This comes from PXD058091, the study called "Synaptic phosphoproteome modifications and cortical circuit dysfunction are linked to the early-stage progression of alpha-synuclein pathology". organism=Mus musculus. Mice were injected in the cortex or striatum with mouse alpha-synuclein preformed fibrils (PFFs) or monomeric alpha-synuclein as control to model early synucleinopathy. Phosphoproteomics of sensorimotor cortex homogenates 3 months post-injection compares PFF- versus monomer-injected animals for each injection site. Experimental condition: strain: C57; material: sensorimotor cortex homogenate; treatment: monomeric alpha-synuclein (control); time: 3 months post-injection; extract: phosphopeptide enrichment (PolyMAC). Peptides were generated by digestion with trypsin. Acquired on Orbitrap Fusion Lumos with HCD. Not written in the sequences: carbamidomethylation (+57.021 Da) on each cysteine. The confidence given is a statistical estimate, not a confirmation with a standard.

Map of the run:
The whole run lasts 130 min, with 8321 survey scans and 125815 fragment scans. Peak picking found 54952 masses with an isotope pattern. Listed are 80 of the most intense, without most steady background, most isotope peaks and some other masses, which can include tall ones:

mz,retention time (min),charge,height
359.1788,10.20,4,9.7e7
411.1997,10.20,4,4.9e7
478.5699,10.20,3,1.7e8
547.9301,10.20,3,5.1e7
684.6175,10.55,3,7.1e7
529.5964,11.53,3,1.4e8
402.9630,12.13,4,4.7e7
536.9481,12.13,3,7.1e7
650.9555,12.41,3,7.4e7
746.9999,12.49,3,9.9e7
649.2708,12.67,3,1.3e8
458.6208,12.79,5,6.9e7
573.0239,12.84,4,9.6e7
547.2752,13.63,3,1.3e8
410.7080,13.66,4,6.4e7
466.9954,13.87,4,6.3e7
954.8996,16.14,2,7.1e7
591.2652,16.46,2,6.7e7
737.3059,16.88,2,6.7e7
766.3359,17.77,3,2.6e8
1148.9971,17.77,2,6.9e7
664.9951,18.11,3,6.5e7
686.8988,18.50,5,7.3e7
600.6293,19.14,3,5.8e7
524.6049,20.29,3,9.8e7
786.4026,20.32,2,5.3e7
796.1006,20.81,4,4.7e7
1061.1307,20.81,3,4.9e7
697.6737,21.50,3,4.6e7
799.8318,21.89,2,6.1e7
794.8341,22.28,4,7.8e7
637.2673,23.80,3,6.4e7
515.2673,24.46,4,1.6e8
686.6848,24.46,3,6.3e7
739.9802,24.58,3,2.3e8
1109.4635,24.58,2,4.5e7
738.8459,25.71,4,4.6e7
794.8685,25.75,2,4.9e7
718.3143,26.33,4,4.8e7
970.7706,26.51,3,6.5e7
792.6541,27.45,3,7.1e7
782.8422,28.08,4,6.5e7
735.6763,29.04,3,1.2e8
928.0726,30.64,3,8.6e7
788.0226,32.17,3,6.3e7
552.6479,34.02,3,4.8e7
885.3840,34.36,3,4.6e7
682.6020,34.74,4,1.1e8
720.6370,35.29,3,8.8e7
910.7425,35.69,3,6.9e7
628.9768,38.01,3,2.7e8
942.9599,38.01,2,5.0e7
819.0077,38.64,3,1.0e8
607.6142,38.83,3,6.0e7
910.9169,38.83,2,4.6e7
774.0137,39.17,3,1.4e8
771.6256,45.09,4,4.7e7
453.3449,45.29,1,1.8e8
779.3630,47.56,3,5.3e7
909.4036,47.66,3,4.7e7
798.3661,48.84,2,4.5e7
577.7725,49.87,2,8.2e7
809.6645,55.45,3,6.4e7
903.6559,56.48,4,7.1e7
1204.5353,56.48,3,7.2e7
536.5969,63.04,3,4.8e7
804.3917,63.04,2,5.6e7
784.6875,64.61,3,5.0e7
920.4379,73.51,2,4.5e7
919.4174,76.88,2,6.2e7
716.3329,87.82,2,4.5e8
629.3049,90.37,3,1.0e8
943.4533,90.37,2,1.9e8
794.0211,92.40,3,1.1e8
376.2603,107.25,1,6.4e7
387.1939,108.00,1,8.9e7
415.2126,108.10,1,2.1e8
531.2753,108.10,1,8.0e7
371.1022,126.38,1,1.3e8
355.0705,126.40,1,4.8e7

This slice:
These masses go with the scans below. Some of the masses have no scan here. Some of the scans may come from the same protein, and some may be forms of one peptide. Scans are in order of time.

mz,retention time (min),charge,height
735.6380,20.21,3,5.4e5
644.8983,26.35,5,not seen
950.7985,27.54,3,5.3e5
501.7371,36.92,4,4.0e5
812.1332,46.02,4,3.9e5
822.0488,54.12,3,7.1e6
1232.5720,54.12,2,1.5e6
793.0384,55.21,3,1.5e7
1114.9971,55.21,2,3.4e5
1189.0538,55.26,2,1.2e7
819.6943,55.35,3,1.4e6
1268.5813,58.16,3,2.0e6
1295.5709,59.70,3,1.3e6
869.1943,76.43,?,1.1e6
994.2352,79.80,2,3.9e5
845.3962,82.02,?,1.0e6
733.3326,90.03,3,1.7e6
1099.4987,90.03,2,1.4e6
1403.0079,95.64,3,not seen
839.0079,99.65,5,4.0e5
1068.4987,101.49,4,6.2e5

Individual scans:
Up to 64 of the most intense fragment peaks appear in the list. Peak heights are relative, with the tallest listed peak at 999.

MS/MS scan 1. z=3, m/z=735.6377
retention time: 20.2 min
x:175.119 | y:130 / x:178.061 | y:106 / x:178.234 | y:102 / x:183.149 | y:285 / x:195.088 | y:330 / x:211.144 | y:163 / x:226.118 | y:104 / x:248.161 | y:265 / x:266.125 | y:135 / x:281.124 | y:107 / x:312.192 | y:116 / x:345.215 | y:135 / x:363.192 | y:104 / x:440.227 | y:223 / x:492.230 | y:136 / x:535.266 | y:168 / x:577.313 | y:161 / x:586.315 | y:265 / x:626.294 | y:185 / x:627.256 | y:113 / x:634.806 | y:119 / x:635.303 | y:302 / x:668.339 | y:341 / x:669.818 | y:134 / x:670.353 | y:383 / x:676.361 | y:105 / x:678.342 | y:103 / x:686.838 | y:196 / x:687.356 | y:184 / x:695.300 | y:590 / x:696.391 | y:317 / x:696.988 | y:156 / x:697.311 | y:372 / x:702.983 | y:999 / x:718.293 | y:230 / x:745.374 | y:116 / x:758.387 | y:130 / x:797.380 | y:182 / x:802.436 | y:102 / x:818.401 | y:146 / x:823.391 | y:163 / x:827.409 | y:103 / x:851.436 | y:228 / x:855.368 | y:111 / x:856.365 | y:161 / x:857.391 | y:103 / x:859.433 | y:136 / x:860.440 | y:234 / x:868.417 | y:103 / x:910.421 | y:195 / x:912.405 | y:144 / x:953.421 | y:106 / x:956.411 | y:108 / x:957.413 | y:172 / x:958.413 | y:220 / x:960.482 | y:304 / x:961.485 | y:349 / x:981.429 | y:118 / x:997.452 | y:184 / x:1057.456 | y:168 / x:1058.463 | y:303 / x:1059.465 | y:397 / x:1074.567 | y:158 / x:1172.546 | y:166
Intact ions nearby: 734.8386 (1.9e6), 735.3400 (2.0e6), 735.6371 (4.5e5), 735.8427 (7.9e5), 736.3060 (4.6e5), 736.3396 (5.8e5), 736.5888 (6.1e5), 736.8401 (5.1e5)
Fragment matches: 175.119 y_1+ +R; 535.266 y_4+ +CSI; 695.300 y_5+ +C; 823.391 y_6+ +K; 910.421 y_7+ +S; 997.452 y_8+ +S; 440.227 b_4+; 668.339 b_6+ +LD; 797.380 b_7+ +E; 912.405 b_8+ +D; 981.429 b_9-H3PO4+; 702.983 p-H3PO4+++
Leading candidate: RPADLDEDS[Phospho]ESSKCCSIR
ID confidence: fairly confident
Other possibilities: none
Protein: Frmpd3 (Frmpd3, A0A3G0YW97)

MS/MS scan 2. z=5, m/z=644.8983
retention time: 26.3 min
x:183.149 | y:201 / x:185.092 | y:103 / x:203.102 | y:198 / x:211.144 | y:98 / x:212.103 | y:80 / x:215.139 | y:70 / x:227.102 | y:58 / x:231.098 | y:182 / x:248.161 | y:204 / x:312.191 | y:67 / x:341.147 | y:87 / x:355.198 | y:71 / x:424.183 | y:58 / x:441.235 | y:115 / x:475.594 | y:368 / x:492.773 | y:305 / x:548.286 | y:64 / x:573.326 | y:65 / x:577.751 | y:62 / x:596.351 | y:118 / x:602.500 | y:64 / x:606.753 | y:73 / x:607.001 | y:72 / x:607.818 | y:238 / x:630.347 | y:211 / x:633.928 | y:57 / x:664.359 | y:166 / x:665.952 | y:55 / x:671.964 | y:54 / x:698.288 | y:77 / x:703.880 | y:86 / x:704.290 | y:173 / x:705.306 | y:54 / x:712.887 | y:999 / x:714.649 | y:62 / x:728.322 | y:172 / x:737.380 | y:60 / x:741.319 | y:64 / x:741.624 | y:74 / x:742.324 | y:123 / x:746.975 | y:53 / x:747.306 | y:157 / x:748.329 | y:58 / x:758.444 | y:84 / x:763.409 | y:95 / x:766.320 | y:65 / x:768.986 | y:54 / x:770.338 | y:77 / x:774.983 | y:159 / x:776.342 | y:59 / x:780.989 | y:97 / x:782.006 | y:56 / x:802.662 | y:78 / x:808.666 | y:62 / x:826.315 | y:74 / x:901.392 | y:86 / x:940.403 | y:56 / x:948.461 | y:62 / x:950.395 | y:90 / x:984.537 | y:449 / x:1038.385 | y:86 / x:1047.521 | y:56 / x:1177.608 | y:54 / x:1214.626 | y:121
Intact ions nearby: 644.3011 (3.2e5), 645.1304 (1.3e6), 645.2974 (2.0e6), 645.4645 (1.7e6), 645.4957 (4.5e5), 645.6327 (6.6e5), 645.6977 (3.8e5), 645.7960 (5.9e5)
Fragment matches: 248.161 y_2+ +TK; 573.326 y_5+ +PVE; 630.347 y_6+ +G; 758.444 y_7+ +K; 984.537 y_9+ +PE; 492.773 y_9++; 1214.626 y_11+ +TE; 607.818 y_11++; 664.359 y_12++ +L; 712.887 y_13++ +P; 475.594 y_13+++; 763.409 y_14++ +T; 548.286 y_10-H2O++; 703.880 y_13-H2O++; 183.149 PL-CO internal; 185.092 TT-H2O internal; 203.102 TT internal; 211.144 PL internal; 212.103 PN internal; 215.139 LT internal; 227.102 EP internal; 231.098 TE internal; 312.191 TPL internal; 341.147 EPN internal; 355.198 PEK internal; 441.235 PLTE internal
Leading candidate: T[Phospho]PNHDGGKHTEPNETTPLTEPEKGPVETK
ID confidence: leaning
Other possibilities: TPNHDGGKHT[Phospho]EPNETTPLTEPEKGPVETK - doubtful
Protein: a variant or close relative of Neural cell adhesion molecule 1 (Ncam1, P13595)

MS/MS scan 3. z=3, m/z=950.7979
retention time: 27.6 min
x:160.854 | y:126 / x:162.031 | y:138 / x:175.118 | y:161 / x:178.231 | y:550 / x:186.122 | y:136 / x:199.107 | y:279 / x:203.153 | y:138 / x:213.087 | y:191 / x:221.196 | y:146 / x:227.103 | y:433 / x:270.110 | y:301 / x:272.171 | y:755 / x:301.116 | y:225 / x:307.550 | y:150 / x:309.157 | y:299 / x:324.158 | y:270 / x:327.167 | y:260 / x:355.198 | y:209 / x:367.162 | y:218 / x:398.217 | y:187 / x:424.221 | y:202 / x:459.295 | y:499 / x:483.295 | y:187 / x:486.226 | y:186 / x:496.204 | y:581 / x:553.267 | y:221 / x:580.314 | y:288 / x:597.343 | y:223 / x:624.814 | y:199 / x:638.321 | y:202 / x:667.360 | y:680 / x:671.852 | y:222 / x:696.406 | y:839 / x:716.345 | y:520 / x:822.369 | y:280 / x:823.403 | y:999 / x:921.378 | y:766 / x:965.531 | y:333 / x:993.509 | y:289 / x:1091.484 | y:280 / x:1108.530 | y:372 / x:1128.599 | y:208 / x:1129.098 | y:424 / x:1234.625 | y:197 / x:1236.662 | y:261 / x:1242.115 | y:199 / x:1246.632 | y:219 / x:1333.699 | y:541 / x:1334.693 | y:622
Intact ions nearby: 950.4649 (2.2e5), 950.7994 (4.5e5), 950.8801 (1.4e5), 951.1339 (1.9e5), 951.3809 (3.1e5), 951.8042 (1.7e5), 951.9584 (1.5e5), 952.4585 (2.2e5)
Fragment matches: 459.295 y_4+; 1108.530 y_11+; 716.345 y_14++ +PPE; 1242.115 y_24++; 270.110 b_3+ +GPD; 367.162 b_4+ +P; 496.204 b_5+ +E; 822.369 b_8+ +PTQ; 696.406 y_7-H3PO4+; 1236.662 y_13-H3PO4+; 1333.699 y_14-H3PO4+; 667.360 y_14-H3PO4++; 965.531 y_20-H3PO4++; 1128.599 y_23-H3PO4++; 309.157 NPP internal; 324.158 PEP internal; 327.167 PTQ internal; 355.198 PGTV internal; 424.221 PTQP internal; 483.295 PGTVK internal; 553.267 PEPTQ internal; 1129.098 y_23-H3PO4++ isotope; 1334.693 y_14-H3PO4+ isotope
Leading candidate: GPDPEPTQPGTVKNPPEAATAPAS[Phospho]PKSK as its M+1 isotope
ID confidence: fairly confident
Other possibilities: none
Protein: Neural cell adhesion molecule 1 (Ncam1, P13595)

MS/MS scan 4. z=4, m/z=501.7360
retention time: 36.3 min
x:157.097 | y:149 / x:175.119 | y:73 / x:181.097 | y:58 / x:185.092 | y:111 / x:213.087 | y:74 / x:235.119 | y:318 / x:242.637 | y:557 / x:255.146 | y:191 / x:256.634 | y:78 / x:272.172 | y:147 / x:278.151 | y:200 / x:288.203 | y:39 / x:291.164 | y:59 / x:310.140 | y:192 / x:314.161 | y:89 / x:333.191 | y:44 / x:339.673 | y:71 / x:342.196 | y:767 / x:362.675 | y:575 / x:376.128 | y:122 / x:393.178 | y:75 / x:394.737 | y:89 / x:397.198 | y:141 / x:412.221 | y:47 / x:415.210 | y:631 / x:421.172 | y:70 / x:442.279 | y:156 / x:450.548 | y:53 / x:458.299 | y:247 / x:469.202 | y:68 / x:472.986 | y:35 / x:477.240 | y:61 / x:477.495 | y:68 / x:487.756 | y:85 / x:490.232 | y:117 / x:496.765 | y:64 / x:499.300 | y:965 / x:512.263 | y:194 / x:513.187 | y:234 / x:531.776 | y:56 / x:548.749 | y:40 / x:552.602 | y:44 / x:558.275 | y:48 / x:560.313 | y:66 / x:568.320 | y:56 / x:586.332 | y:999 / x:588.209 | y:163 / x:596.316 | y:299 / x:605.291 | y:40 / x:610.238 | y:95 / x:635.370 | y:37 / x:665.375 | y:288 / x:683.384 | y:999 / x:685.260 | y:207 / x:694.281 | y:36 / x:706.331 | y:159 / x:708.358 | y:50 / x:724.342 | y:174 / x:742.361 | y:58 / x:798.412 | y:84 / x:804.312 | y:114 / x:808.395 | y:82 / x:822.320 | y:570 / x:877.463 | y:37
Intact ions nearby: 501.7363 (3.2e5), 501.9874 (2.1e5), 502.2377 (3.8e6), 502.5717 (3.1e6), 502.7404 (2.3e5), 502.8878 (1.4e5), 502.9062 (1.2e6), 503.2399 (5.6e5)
Fragment matches: -
Leading candidate: unassigned

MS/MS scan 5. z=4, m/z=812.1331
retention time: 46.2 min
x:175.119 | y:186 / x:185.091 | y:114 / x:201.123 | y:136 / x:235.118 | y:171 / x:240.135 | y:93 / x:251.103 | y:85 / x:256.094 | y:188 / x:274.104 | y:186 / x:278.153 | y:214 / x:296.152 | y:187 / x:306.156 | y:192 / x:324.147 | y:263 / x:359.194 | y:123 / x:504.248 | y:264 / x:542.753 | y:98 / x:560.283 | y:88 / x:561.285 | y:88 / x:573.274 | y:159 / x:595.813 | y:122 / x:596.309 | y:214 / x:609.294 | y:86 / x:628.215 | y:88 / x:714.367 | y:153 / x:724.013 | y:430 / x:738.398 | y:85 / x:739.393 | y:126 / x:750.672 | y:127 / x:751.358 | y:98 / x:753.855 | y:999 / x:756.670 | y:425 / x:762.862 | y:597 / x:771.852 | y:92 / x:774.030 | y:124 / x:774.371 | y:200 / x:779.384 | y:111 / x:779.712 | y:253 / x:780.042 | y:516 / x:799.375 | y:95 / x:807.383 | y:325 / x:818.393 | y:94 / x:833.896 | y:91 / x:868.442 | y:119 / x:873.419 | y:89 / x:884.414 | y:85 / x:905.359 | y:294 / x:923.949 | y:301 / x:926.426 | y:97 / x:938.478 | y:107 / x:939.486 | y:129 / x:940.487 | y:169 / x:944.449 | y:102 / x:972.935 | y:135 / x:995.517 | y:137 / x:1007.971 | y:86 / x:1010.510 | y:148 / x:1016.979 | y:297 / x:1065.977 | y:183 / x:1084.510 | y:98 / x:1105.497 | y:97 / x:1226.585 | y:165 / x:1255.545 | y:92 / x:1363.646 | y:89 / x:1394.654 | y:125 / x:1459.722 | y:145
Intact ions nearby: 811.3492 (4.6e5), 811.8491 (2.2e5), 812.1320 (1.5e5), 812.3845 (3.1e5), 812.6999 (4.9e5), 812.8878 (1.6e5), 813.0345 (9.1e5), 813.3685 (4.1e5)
Fragment matches: -
Leading candidate: not identified

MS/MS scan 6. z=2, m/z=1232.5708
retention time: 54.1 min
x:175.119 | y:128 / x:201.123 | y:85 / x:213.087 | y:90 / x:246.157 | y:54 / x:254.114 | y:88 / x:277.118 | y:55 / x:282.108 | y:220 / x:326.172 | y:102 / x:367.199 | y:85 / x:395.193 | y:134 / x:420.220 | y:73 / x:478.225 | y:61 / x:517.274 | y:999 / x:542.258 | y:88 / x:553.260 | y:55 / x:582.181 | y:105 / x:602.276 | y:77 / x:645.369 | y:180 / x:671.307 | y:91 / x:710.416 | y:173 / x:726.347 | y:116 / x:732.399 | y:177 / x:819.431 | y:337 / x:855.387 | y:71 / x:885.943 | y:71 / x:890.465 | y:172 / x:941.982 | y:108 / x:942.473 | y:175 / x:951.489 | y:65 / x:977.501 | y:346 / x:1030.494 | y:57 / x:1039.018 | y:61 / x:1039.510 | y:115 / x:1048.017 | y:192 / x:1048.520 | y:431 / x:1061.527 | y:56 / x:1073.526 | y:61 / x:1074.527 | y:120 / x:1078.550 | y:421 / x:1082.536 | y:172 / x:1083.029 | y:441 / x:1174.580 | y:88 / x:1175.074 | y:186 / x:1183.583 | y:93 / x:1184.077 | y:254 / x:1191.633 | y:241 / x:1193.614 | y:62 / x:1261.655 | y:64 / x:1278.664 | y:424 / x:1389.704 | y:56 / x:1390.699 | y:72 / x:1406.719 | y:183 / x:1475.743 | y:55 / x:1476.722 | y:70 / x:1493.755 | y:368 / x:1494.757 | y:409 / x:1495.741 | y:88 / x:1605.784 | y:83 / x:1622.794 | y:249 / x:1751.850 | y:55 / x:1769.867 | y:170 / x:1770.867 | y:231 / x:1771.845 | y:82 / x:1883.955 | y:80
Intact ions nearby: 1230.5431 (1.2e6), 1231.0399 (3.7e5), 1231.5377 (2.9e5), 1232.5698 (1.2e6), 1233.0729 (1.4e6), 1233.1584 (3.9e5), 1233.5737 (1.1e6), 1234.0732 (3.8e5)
Fragment matches: 175.119 y_1+ +R; 246.157 y_2+ +A; 420.220 y_4+ +SS; 517.274 y_5+ +P; 645.369 y_6+ +K; 732.399 y_7+ +S; 819.431 y_8+ +S; 890.465 y_9+ +A; 977.501 y_10+ +S; 1078.550 y_11+ +T; 1191.633 y_12+ +L; 1278.664 y_13+ +S; 1406.719 y_14+ +Q; 1493.755 y_15+ +S; 1622.794 y_16+ +E; 1769.867 y_17+ +F; 941.982 y_18++ +L; 1048.017 y_20++ +PD; 582.181 b_5+; 1061.527 y_11-NH3+; 1389.704 y_14-NH3+; 1475.743 y_15-H2O+; 1476.722 y_15-NH3+; 1605.784 y_16-NH3+; 1751.850 y_17-H2O+; 1039.018 y_20-H2O++; 1039.510 y_20-NH3++; 1082.536 y_21-H3PO4++; 1183.583 p-H3PO4++; 201.123 SL internal; 213.087 PD internal; 277.118 FE internal; 326.172 PDL internal; 1048.520 y_20++ isotope; 1184.077 p-H3PO4++ isotope; 1390.699 y_14-NH3+ isotope; 1494.757 y_15+ isotope; 1770.867 y_17+ isotope
Leading candidate: TTS[Phospho]PDLFESQSLTSASSKPSSAR
ID confidence: fairly confident
Other possibilities: none
Protein: MKIAA1065 protein (Epn2, Q69ZS5)

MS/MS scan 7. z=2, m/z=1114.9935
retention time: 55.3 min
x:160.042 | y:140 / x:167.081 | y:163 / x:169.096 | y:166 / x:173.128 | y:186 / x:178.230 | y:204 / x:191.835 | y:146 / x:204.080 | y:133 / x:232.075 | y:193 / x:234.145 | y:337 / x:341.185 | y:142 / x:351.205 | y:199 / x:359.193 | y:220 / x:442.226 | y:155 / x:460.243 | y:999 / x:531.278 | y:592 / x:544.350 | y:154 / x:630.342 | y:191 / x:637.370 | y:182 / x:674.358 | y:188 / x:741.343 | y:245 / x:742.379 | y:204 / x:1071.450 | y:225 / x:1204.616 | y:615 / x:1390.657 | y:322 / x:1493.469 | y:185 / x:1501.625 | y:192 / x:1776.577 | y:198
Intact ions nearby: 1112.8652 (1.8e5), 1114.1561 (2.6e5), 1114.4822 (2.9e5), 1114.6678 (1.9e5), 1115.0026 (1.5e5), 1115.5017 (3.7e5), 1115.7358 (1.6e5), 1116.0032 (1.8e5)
Fragment matches: 234.145 y_2+ +SK; 460.243 y_4+ +PE; 531.278 y_5+ +A; 630.342 y_6+ +V; 1204.616 y_11+; 1390.657 y_13+ +GE; 232.075 b_2+ +CA; 442.226 y_4-H2O+; 204.080 a_2+; 169.096 AP internal
Leading candidate: CAES[Phospho]PTLGEPSYVQVAPESK
ID confidence: leaning
Other possibilities: CAESPT[Phospho]LGEPSYVQVAPESK - doubtful
Protein: Frmpd3 (Frmpd3, A0A3G0YW97)

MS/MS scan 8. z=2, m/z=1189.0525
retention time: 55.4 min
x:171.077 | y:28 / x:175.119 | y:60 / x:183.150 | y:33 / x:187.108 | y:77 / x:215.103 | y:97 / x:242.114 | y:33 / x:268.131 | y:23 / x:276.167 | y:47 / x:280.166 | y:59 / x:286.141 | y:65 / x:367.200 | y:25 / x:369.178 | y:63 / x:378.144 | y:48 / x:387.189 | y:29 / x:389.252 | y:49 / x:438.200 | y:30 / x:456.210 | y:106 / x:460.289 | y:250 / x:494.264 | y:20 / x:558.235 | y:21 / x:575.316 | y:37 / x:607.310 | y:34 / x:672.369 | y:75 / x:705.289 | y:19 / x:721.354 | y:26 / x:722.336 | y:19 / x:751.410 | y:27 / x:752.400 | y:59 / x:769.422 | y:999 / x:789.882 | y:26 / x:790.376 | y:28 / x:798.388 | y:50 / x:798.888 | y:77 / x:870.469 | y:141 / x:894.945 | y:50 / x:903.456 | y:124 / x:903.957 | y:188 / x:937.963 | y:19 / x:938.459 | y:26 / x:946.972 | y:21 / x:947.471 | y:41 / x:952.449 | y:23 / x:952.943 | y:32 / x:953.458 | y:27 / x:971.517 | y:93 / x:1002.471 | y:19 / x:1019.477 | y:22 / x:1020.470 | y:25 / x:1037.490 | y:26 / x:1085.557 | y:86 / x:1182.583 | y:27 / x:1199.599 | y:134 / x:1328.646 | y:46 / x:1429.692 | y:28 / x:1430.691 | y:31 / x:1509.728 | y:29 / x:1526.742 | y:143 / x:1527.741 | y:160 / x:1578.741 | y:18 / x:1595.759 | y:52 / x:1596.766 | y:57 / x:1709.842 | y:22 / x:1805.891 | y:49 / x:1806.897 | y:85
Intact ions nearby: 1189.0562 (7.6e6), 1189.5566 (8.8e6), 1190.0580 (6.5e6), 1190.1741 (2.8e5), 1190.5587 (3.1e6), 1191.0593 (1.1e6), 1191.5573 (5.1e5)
Fragment matches: 175.119 y_1+ +R; 276.167 y_2+ +T; 389.252 y_3+ +L; 460.289 y_4+ +A; 575.316 y_5+ +D; 672.369 y_6+ +P; 769.422 y_7+ +P; 870.469 y_8+ +T; 971.517 y_9+ +T; 1085.557 y_10+ +N; 1199.599 y_11+ +N; 1328.646 y_12+ +E; 1429.692 y_13+ +T; 1526.742 y_14+ +P; 952.449 y_17++ +PIS[Phospho]; 215.103 b_2+ +DV; 286.141 b_3+ +A; 387.189 b_4+ +T; 751.410 y_7-H2O+; 752.400 y_7-NH3+; 1182.583 y_11-NH3+; 1509.728 y_14-NH3+; 1595.759 y_15-H3PO4+; 798.388 y_15-H3PO4++; 1805.891 y_17-H3PO4+; 903.456 y_17-H3PO4++; 946.972 y_18-H3PO4++; 268.131 b_3-H2O+; 369.178 b_4-H2O+; 456.210 b_5-H2O+; 187.108 a_2+; 378.144 PIS[Phospho] internal; 494.264 PPDAL internal; 705.289 PIS[Phospho]PTE internal; 798.888 y_15-H3PO4++ isotope; 903.957 y_17-H3PO4++ isotope; 947.471 y_18-H3PO4++ isotope; 952.943 y_17++ isotope; 1430.691 y_13+ isotope; 1527.741 y_14+ isotope; 1596.766 y_15-H3PO4+ isotope; 1806.897 y_17-H3PO4+ isotope
Leading candidate: DVATSPIS[Phospho]PTENNTTPPDALTR
ID confidence: confident
Other possibilities: none
Protein: Serine/threonine-protein kinase PAK 1 (Pak1, O88643)

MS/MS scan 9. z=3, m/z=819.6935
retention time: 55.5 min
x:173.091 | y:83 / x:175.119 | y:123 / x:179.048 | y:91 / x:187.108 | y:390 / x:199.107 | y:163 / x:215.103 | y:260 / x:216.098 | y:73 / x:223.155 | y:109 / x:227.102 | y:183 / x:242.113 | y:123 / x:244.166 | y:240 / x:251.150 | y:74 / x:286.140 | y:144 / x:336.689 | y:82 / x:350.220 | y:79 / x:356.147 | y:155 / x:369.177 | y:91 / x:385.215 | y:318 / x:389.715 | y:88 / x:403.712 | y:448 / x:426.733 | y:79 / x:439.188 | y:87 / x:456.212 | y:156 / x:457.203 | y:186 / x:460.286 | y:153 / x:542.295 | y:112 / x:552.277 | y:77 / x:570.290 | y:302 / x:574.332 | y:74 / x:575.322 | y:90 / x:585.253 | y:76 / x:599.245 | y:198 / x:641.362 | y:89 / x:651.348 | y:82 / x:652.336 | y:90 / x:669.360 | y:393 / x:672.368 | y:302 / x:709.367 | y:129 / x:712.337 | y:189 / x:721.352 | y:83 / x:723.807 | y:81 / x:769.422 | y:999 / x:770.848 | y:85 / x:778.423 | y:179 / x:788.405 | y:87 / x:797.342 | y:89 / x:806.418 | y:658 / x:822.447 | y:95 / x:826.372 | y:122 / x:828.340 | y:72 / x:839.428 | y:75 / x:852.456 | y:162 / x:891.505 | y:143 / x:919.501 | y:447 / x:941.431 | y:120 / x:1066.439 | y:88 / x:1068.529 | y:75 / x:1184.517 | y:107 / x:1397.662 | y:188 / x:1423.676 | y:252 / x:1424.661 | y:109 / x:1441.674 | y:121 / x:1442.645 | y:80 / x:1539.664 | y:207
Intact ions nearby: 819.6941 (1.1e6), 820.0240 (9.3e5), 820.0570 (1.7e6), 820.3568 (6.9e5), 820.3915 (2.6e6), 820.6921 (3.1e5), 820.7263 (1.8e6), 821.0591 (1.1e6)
Fragment matches: 175.119 y_1+ +R; 460.286 y_4+ +ALT; 575.322 y_5+ +D; 672.368 y_6+ +P; 336.689 y_6++; 769.422 y_7+ +P; 385.215 y_7++; 215.103 b_2+ +DV; 286.140 b_3+ +A; 852.456 y_8-H3PO4+; 426.733 y_8-H3PO4++; 369.177 b_4-H2O+; 456.212 b_5-H2O+; 187.108 a_2+
Leading candidate: DVATSPIS[Phospho]PTENNTT[Phospho]PPDALTR
ID confidence: tentative
Other possibilities: DVATS[Phospho]PISPTENNTT[Phospho]PPDALTR - doubtful; DVATSPISPT[Phospho]ENNTT[Phospho]PPDALTR - doubtful; DVATS[Phospho]PIS[Phospho]PTENNTTPPDALTR - doubtful
Protein: Serine/threonine-protein kinase PAK 1 (Pak1, O88643), if the peptide is right

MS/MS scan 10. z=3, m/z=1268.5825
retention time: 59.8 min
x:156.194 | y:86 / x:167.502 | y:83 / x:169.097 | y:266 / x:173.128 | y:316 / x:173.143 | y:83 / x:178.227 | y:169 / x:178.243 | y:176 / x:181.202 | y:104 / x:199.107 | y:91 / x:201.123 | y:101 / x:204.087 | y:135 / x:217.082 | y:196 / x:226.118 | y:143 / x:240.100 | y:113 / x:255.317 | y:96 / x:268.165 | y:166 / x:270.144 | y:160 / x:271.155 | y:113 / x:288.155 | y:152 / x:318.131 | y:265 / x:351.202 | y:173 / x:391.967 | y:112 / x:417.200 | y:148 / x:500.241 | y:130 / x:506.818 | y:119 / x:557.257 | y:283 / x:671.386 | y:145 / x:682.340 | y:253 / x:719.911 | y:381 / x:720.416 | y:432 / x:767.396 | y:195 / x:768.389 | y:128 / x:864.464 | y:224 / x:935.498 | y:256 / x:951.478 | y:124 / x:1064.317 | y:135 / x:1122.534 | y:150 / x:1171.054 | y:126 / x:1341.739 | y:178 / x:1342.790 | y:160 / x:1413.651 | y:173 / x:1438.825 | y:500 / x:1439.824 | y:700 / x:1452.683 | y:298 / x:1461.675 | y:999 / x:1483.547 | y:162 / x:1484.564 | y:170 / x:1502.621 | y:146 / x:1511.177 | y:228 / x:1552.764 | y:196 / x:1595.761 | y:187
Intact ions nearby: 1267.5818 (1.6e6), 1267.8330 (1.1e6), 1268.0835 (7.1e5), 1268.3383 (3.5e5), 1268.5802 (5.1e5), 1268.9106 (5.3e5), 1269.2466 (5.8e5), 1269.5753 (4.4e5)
Fragment matches: 864.464 y_7+; 935.498 y_8+ +A; 1341.739 y_12+; 671.386 y_12++; 1438.825 y_13+ +P; 719.911 y_13++; 201.123 b_2+ +TV; 288.155 b_3+ +S; 417.200 b_4+ +E; 270.144 b_3-H2O+; 500.241 b_5-H2O+; 767.396 b_8-H2O+; 173.128 a_2+; 268.165 PAV internal; 318.131 SET internal; 720.416 y_13++ isotope; 1439.824 y_13+ isotope
Leading candidate: TVSETPAVPPVS[Phospho]EDEDDDDDATPPPVIAPRPEHTK
ID confidence: doubtful
Other possibilities: TVSET[Phospho]PAVPPVSEDEDDDDDATPPPVIAPRPEHTK - doubtful; TVSETPAVPPVSEDEDDDDDAT[Phospho]PPPVIAPRPEHTK - doubtful
Protein: a variant or close relative of Serine/threonine-protein kinase PAK 1 (Pak1, O88643), if the peptide is right

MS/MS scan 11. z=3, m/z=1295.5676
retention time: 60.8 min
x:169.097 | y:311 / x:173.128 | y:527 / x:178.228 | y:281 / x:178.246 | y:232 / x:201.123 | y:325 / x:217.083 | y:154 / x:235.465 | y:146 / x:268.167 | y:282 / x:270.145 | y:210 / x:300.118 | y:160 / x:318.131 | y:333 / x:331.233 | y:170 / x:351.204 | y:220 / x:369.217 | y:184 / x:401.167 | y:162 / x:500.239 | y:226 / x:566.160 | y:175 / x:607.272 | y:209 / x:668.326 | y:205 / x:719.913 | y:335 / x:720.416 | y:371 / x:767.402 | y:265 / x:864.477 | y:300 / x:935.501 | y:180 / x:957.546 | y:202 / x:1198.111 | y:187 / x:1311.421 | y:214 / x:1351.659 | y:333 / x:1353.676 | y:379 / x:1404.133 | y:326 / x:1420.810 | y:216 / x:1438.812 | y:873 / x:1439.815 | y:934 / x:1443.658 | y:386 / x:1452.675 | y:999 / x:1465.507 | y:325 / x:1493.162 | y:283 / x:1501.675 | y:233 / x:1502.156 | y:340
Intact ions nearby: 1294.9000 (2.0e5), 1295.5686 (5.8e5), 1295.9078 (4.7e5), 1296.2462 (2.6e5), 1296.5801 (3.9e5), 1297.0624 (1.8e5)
Fragment matches: 767.402 y_6+; 864.477 y_7+ +P; 935.501 y_8+ +A; 1438.812 y_13+; 719.913 y_13++; 201.123 b_2+ +TV; 1420.810 y_13-H2O+; 1404.133 y_25-H2O++; 1501.675 y_27-NH3++; 270.145 b_3-H2O+; 500.239 b_5-H3PO4+; 668.326 b_7-H3PO4+; 173.128 a_2+; 268.167 PAV internal; 720.416 y_13++ isotope; 1439.815 y_13+ isotope
Leading candidate: TVSET[Phospho]PAVPPVSEDEDDDDDAT[Phospho]PPPVIAPRPEHTK as its M+1 isotope
ID confidence: doubtful
Other possibilities: TVS[Phospho]ETPAVPPVSEDEDDDDDAT[Phospho]PPPVIAPRPEHTK as its M+1 isotope - doubtful; TVSET[Phospho]PAVPPVS[Phospho]EDEDDDDDATPPPVIAPRPEHTK as its M+1 isotope - doubtful; TVS[Phospho]ETPAVPPVS[Phospho]EDEDDDDDATPPPVIAPRPEHTK as its M+1 isotope - doubtful
Protein: a variant or close relative of Serine/threonine-protein kinase PAK 1 (Pak1, O88643), if the peptide is right

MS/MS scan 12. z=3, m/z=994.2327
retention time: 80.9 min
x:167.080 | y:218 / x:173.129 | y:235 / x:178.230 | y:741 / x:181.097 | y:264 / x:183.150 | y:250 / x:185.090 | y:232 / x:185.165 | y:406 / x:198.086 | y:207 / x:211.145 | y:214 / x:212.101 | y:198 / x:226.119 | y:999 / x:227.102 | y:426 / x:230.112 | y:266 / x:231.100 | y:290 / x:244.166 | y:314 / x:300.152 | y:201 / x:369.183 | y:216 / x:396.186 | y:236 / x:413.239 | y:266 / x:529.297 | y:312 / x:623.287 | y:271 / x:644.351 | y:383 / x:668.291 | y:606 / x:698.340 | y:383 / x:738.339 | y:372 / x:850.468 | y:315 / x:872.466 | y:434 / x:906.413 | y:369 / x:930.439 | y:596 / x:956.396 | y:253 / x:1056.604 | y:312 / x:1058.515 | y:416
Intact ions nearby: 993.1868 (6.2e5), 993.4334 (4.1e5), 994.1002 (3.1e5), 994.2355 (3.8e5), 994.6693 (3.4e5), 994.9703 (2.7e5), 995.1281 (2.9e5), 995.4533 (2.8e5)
Fragment matches: -
Leading candidate: none found

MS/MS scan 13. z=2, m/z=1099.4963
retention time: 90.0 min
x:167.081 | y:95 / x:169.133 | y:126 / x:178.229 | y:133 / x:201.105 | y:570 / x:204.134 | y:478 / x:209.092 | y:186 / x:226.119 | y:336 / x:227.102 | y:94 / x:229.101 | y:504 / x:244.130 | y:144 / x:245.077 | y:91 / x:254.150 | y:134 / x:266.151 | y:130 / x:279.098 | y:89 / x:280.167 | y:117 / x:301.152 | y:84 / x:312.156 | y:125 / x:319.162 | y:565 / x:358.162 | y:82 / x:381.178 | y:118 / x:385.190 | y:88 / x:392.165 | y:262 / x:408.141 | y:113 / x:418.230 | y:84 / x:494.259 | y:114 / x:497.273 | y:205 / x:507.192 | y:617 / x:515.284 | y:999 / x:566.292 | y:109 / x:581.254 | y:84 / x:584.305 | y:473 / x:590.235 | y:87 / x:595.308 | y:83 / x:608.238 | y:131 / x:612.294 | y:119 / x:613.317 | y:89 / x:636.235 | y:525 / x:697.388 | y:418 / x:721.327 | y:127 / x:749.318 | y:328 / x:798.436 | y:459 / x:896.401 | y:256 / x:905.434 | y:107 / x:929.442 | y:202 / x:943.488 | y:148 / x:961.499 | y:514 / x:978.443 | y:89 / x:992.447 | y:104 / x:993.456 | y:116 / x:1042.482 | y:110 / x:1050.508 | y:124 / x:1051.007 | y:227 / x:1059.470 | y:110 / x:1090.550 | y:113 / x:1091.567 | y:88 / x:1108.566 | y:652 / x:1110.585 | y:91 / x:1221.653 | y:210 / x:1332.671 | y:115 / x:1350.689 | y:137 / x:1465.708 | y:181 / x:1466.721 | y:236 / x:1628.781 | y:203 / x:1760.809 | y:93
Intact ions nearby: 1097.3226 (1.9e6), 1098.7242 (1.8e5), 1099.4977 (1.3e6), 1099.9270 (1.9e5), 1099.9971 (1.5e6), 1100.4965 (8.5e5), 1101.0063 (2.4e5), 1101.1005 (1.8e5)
Fragment matches: 204.134 y_2+ +GK; 319.162 y_3+ +D; 418.230 y_4+ +V; 515.284 y_5+ +P; 1059.470 y_9+; 244.130 b_2+ +DK; 992.447 b_8+; 301.152 y_3-H2O+; 497.273 y_5-H2O+; 584.305 y_6-H3PO4+; 697.388 y_7-H3PO4+; 798.436 y_8-H3PO4+; 961.499 y_9-H3PO4+; 1108.566 y_10-H3PO4+; 1221.653 y_11-H3PO4+; 1350.689 y_12-H3PO4+; 1465.708 y_13-H3PO4+; 1628.781 y_14-H3PO4+; 226.119 b_2-H2O+; 227.102 b_2-NH3+; 1050.508 p-H3PO4++; 201.105 PM-CO internal; 229.101 PM internal; 245.077 DE internal; 279.098 YD internal; 312.156 PVD internal; 358.162 DEI internal; 392.165 PMY internal; 408.141 YDE internal; 507.192 PMYD internal; 636.235 PMYDE internal; 749.318 PMYDEI internal; 993.456 b_8+ isotope; 1051.007 p-H3PO4++ isotope; 1466.721 y_13-H3PO4+ isotope
Leading candidate: DKPMYDEIFYTLS[Phospho]PVDGK
ID confidence: confident
Other possibilities: none
Protein: EH domain-containing protein 3 (Ehd3, Q9QXY6)

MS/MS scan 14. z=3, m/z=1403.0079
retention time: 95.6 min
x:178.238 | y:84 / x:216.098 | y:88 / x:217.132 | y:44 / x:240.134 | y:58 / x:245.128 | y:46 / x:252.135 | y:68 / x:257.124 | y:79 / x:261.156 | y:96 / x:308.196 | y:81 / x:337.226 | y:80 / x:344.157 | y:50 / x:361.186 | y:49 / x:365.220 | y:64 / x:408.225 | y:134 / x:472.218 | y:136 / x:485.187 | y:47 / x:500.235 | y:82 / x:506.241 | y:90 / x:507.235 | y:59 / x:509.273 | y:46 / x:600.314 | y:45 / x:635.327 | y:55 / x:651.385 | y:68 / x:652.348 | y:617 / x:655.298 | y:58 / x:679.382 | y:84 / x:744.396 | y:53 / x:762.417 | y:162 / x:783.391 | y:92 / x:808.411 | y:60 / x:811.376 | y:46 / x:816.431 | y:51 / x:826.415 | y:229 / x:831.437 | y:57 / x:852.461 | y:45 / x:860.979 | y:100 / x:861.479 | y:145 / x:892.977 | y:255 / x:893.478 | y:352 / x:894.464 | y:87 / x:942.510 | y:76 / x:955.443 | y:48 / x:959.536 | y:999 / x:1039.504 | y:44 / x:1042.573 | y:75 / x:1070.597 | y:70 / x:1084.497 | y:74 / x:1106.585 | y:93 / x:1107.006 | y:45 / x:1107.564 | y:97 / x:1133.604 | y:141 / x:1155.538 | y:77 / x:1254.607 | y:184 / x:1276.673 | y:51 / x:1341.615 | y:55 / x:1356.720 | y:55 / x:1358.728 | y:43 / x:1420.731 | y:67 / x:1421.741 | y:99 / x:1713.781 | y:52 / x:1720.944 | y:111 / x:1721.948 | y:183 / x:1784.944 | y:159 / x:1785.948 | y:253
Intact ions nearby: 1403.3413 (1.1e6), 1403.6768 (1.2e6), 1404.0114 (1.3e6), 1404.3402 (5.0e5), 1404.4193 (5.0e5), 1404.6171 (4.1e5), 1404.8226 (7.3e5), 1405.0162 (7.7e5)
Fragment matches: 261.156 y_2+ +NK; 408.225 y_3+ +F; 652.348 y_5+ +PF; 959.536 y_8+ +PPL; 1106.585 y_9+ +M[Oxidation]; 1276.673 y_11+ +GL; 1420.731 y_13+ +GS; 1784.944 y_17+; 892.977 y_17++; 216.098 b_2+ +SQ; 344.157 b_3+ +Q; 472.218 b_4+ +Q; 600.314 b_5+ +K; 826.415 b_7+ +PE; 955.443 b_8+ +E; 1084.497 b_9+ +E; 1155.538 b_10+ +A; 1254.607 b_11+ +V; 1341.615 b_12+ +S; 635.327 y_5-NH3+; 942.510 y_8-NH3+; 1042.573 y_9-CH4SO+; 1720.944 y_17-CH4SO+; 860.979 y_17-CH4SO++; 217.132 PF-CO internal; 245.128 PF internal; 252.135 PGP internal; 257.124 QQ internal; 308.196 PPL internal; 365.220 IPGP internal; 485.187 PEEE internal; 500.235 PTATE internal; 506.241 PFFN internal; 509.273 PGPLGS internal; 655.298 PEEEAV internal; 861.479 y_17-CH4SO++ isotope; 893.478 y_17++ isotope; 1421.741 y_13+ isotope; 1721.948 y_17-CH4SO+ isotope; 1785.948 y_17+ isotope
Leading candidate: SQQQKPEEEAVSSSQS[Phospho]PTATEIPGPLGSGLM[Oxidation]PPLPFFNK
ID confidence: tentative
Other possibilities: SQQQKPEEEAVSSS[Phospho]QSPTATEIPGPLGSGLM[Oxidation]PPLPFFNK - doubtful; SQQQKPEEEAVSS[Phospho]SQSPTATEIPGPLGSGLM[Oxidation]PPLPFFNK - doubtful; SQQQKPEEEAVSSSQSPT[Phospho]ATEIPGPLGSGLM[Oxidation]PPLPFFNK - doubtful
Protein: Reticulon-1 (Rtn1, Q8K0T0), if the peptide is right

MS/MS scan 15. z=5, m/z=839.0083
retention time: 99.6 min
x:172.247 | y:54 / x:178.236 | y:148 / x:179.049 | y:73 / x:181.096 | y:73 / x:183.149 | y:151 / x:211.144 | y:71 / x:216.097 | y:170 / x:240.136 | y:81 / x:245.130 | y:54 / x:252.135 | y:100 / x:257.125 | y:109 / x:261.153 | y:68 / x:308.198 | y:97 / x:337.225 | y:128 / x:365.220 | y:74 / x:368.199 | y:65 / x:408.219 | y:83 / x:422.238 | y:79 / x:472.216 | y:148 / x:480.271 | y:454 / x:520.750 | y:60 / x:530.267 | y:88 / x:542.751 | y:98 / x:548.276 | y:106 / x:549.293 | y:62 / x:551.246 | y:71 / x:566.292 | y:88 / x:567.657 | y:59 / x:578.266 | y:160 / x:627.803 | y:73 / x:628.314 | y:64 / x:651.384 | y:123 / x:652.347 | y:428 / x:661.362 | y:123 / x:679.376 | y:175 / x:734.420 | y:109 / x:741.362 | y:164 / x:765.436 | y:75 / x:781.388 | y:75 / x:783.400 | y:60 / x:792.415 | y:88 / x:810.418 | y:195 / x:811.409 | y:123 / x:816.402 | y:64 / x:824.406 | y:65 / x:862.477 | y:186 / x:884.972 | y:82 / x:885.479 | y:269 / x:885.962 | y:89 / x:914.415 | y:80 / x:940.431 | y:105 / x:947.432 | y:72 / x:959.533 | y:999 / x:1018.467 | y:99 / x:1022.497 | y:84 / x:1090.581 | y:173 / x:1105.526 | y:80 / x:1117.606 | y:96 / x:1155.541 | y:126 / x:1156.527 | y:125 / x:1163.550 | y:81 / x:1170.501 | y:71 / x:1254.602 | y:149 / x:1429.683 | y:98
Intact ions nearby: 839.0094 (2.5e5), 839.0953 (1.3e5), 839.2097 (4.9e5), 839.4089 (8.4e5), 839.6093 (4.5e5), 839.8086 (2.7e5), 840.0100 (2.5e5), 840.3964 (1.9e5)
Fragment matches: 261.153 y_2+ +NK; 408.219 y_3+ +F; 652.347 y_5+ +PF; 765.436 y_6+ +L; 862.477 y_7+ +P; 959.533 y_8+ +P; 480.271 y_8++; 1090.581 y_9+ +M; 884.972 y_17++; 216.097 b_2+ +SQ; 472.216 b_4+ +QQ; 542.751 b_9++; 1155.541 b_10+ +A; 578.266 b_10++; 1254.602 b_11+ +V; 627.803 b_11++; 183.149 IP-CO internal; 211.144 IP internal; 245.130 LM internal; 252.135 PGP internal; 257.125 QQ internal; 308.198 PPL internal; 365.220 IPGP internal; 422.238 PGPLG internal
Leading candidate: SQQQKPEEEAVSSSQS[Phospho]PTATEIPGPLGSGLMPPLPFFNK
ID confidence: tentative
Other possibilities: SQQQKPEEEAVSSS[Phospho]QSPTATEIPGPLGSGLMPPLPFFNK - doubtful; SQQQKPEEEAVSS[Phospho]SQSPTATEIPGPLGSGLMPPLPFFNK - doubtful; SQQQKPEEEAVSSSQSPT[Phospho]ATEIPGPLGSGLMPPLPFFNK - doubtful
Protein: Reticulon-1 (Rtn1, Q8K0T0), if the peptide is right

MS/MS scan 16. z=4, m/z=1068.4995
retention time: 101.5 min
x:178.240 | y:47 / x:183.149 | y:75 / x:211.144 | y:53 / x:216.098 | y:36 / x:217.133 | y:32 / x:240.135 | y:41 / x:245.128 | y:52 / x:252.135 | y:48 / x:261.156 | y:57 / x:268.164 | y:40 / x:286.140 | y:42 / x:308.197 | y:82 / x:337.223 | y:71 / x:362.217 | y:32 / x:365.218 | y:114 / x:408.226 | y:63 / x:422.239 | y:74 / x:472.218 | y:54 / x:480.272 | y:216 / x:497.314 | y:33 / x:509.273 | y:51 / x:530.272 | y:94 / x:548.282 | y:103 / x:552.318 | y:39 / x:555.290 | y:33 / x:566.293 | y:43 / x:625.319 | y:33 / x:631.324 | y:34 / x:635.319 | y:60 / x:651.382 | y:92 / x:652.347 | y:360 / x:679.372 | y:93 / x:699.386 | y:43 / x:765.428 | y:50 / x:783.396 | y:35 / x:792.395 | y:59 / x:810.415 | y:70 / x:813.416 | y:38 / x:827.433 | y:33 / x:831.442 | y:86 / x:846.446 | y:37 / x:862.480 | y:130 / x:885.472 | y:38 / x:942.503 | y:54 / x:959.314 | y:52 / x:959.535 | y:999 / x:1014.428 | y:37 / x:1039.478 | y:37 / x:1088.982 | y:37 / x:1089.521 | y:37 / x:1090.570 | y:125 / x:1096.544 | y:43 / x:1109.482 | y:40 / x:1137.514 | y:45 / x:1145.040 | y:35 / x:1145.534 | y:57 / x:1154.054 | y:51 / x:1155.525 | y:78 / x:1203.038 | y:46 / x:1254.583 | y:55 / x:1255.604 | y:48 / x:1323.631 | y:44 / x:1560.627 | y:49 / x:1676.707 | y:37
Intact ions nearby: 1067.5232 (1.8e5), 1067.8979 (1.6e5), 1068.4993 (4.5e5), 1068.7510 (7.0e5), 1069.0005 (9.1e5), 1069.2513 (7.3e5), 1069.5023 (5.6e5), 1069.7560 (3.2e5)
Fragment matches: 261.156 y_2+ +NK; 408.226 y_3+ +F; 555.290 y_4+ +F; 652.347 y_5+ +P; 765.428 y_6+ +L; 862.480 y_7+ +P; 959.535 y_8+ +P; 480.272 y_8++; 1090.570 y_9+ +M; 1096.544 y_20++; 216.098 b_2+ +SQ; 472.218 b_4+ +QQ; 1155.525 b_10+; 1254.583 b_11+ +V; 635.319 y_5-NH3+; 942.503 y_8-NH3+; 827.433 y_16-H3PO4++; 1137.514 b_10-H2O+; 1323.631 b_12-H2O+; 1203.038 b_22-H2O++; 183.149 IP-CO internal; 211.144 IP internal; 217.133 PF-CO internal; 245.128 PF internal; 252.135 PGP internal; 268.164 IPG internal; 308.197 PPL internal; 365.218 IPGP internal; 422.239 PGPLG internal; 552.318 PPLPF internal; 699.386 PPLPFF internal
Leading candidate: SQQQKPEEEAVSSSQS[Phospho]PTATEIPGPLGS[Phospho]GLMPPLPFFNK
ID confidence: doubtful
Other possibilities: SQQQKPEEEAVSSSQS[Phospho]PTAT[Phospho]EIPGPLGSGLMPPLPFFNK - doubtful; SQQQKPEEEAVS[Phospho]SSQS[Phospho]PTATEIPGPLGSGLMPPLPFFNK - doubtful; SQQQKPEEEAVS[Phospho]SSQSPTATEIPGPLGS[Phospho]GLMPPLPFFNK - doubtful
Protein: Reticulon-1 (Rtn1, Q8K0T0), if the peptide is right

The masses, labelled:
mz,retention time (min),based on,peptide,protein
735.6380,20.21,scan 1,RPADLDEDS[Phospho]ESSKCCSIR,Frmpd3
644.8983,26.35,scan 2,T[Phospho]PNHDGGKHTEPNETTPLTEPEKGPVETK (site uncertain),a variant or close relative of Ncam1
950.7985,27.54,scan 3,GPDPEPTQPGTVKNPPEAATAPAS[Phospho]PKSK as its M+1 isotope,Ncam1
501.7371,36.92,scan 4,unknown,-
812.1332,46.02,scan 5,unknown,-
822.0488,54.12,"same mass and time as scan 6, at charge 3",TTS[Phospho]PDLFESQSLTSASSKPSSAR,Epn2
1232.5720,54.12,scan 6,TTS[Phospho]PDLFESQSLTSASSKPSSAR,Epn2
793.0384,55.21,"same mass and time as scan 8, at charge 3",DVATSPIS[Phospho]PTENNTTPPDALTR,Pak1
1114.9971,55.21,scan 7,CAES[Phospho]PTLGEPSYVQVAPESK (site uncertain),Frmpd3
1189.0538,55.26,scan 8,DVATSPIS[Phospho]PTENNTTPPDALTR,Pak1
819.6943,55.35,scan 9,DVATSPIS[Phospho]PTENNTT[Phospho]PPDALTR (only a guess),"Pak1, if the peptide is right"
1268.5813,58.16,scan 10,TVSETPAVPPVS[Phospho]EDEDDDDDATPPPVIAPRPEHTK (only a guess),"a variant or close relative of Pak1, if the peptide is right"
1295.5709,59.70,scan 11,TVSET[Phospho]PAVPPVSEDEDDDDDAT[Phospho]PPPVIAPRPEHTK as its M+1 isotope (only a guess),"a variant or close relative of Pak1, if the peptide is right"
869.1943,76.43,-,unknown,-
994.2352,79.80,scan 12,unknown,-
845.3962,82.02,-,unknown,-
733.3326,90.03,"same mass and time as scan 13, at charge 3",DKPMYDEIFYTLS[Phospho]PVDGK,Ehd3
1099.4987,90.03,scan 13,DKPMYDEIFYTLS[Phospho]PVDGK,Ehd3
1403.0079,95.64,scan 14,SQQQKPEEEAVSSSQS[Phospho]PTATEIPGPLGSGLM[Oxidation]PPLPFFNK (uncertain),"Rtn1, if the peptide is right"
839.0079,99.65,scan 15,SQQQKPEEEAVSSSQS[Phospho]PTATEIPGPLGSGLMPPLPFFNK (only a guess),"Rtn1, if the peptide is right"
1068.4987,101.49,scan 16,SQQQKPEEEAVSSSQS[Phospho]PTATEIPGPLGS[Phospho]GLMPPLPFFNK (only a guess),"Rtn1, if the peptide is right"

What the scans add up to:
- Scans 1 and 7: 2 peptides of Frmpd3 (Frmpd3, A0A3G0YW97). These scans cover residues 1450-1469 and 1486-1503 of its 1777 residues.
- Scans 2 and 3: 2 peptides of Neural cell adhesion molecule 1 (Ncam1, P13595) or of its close relatives.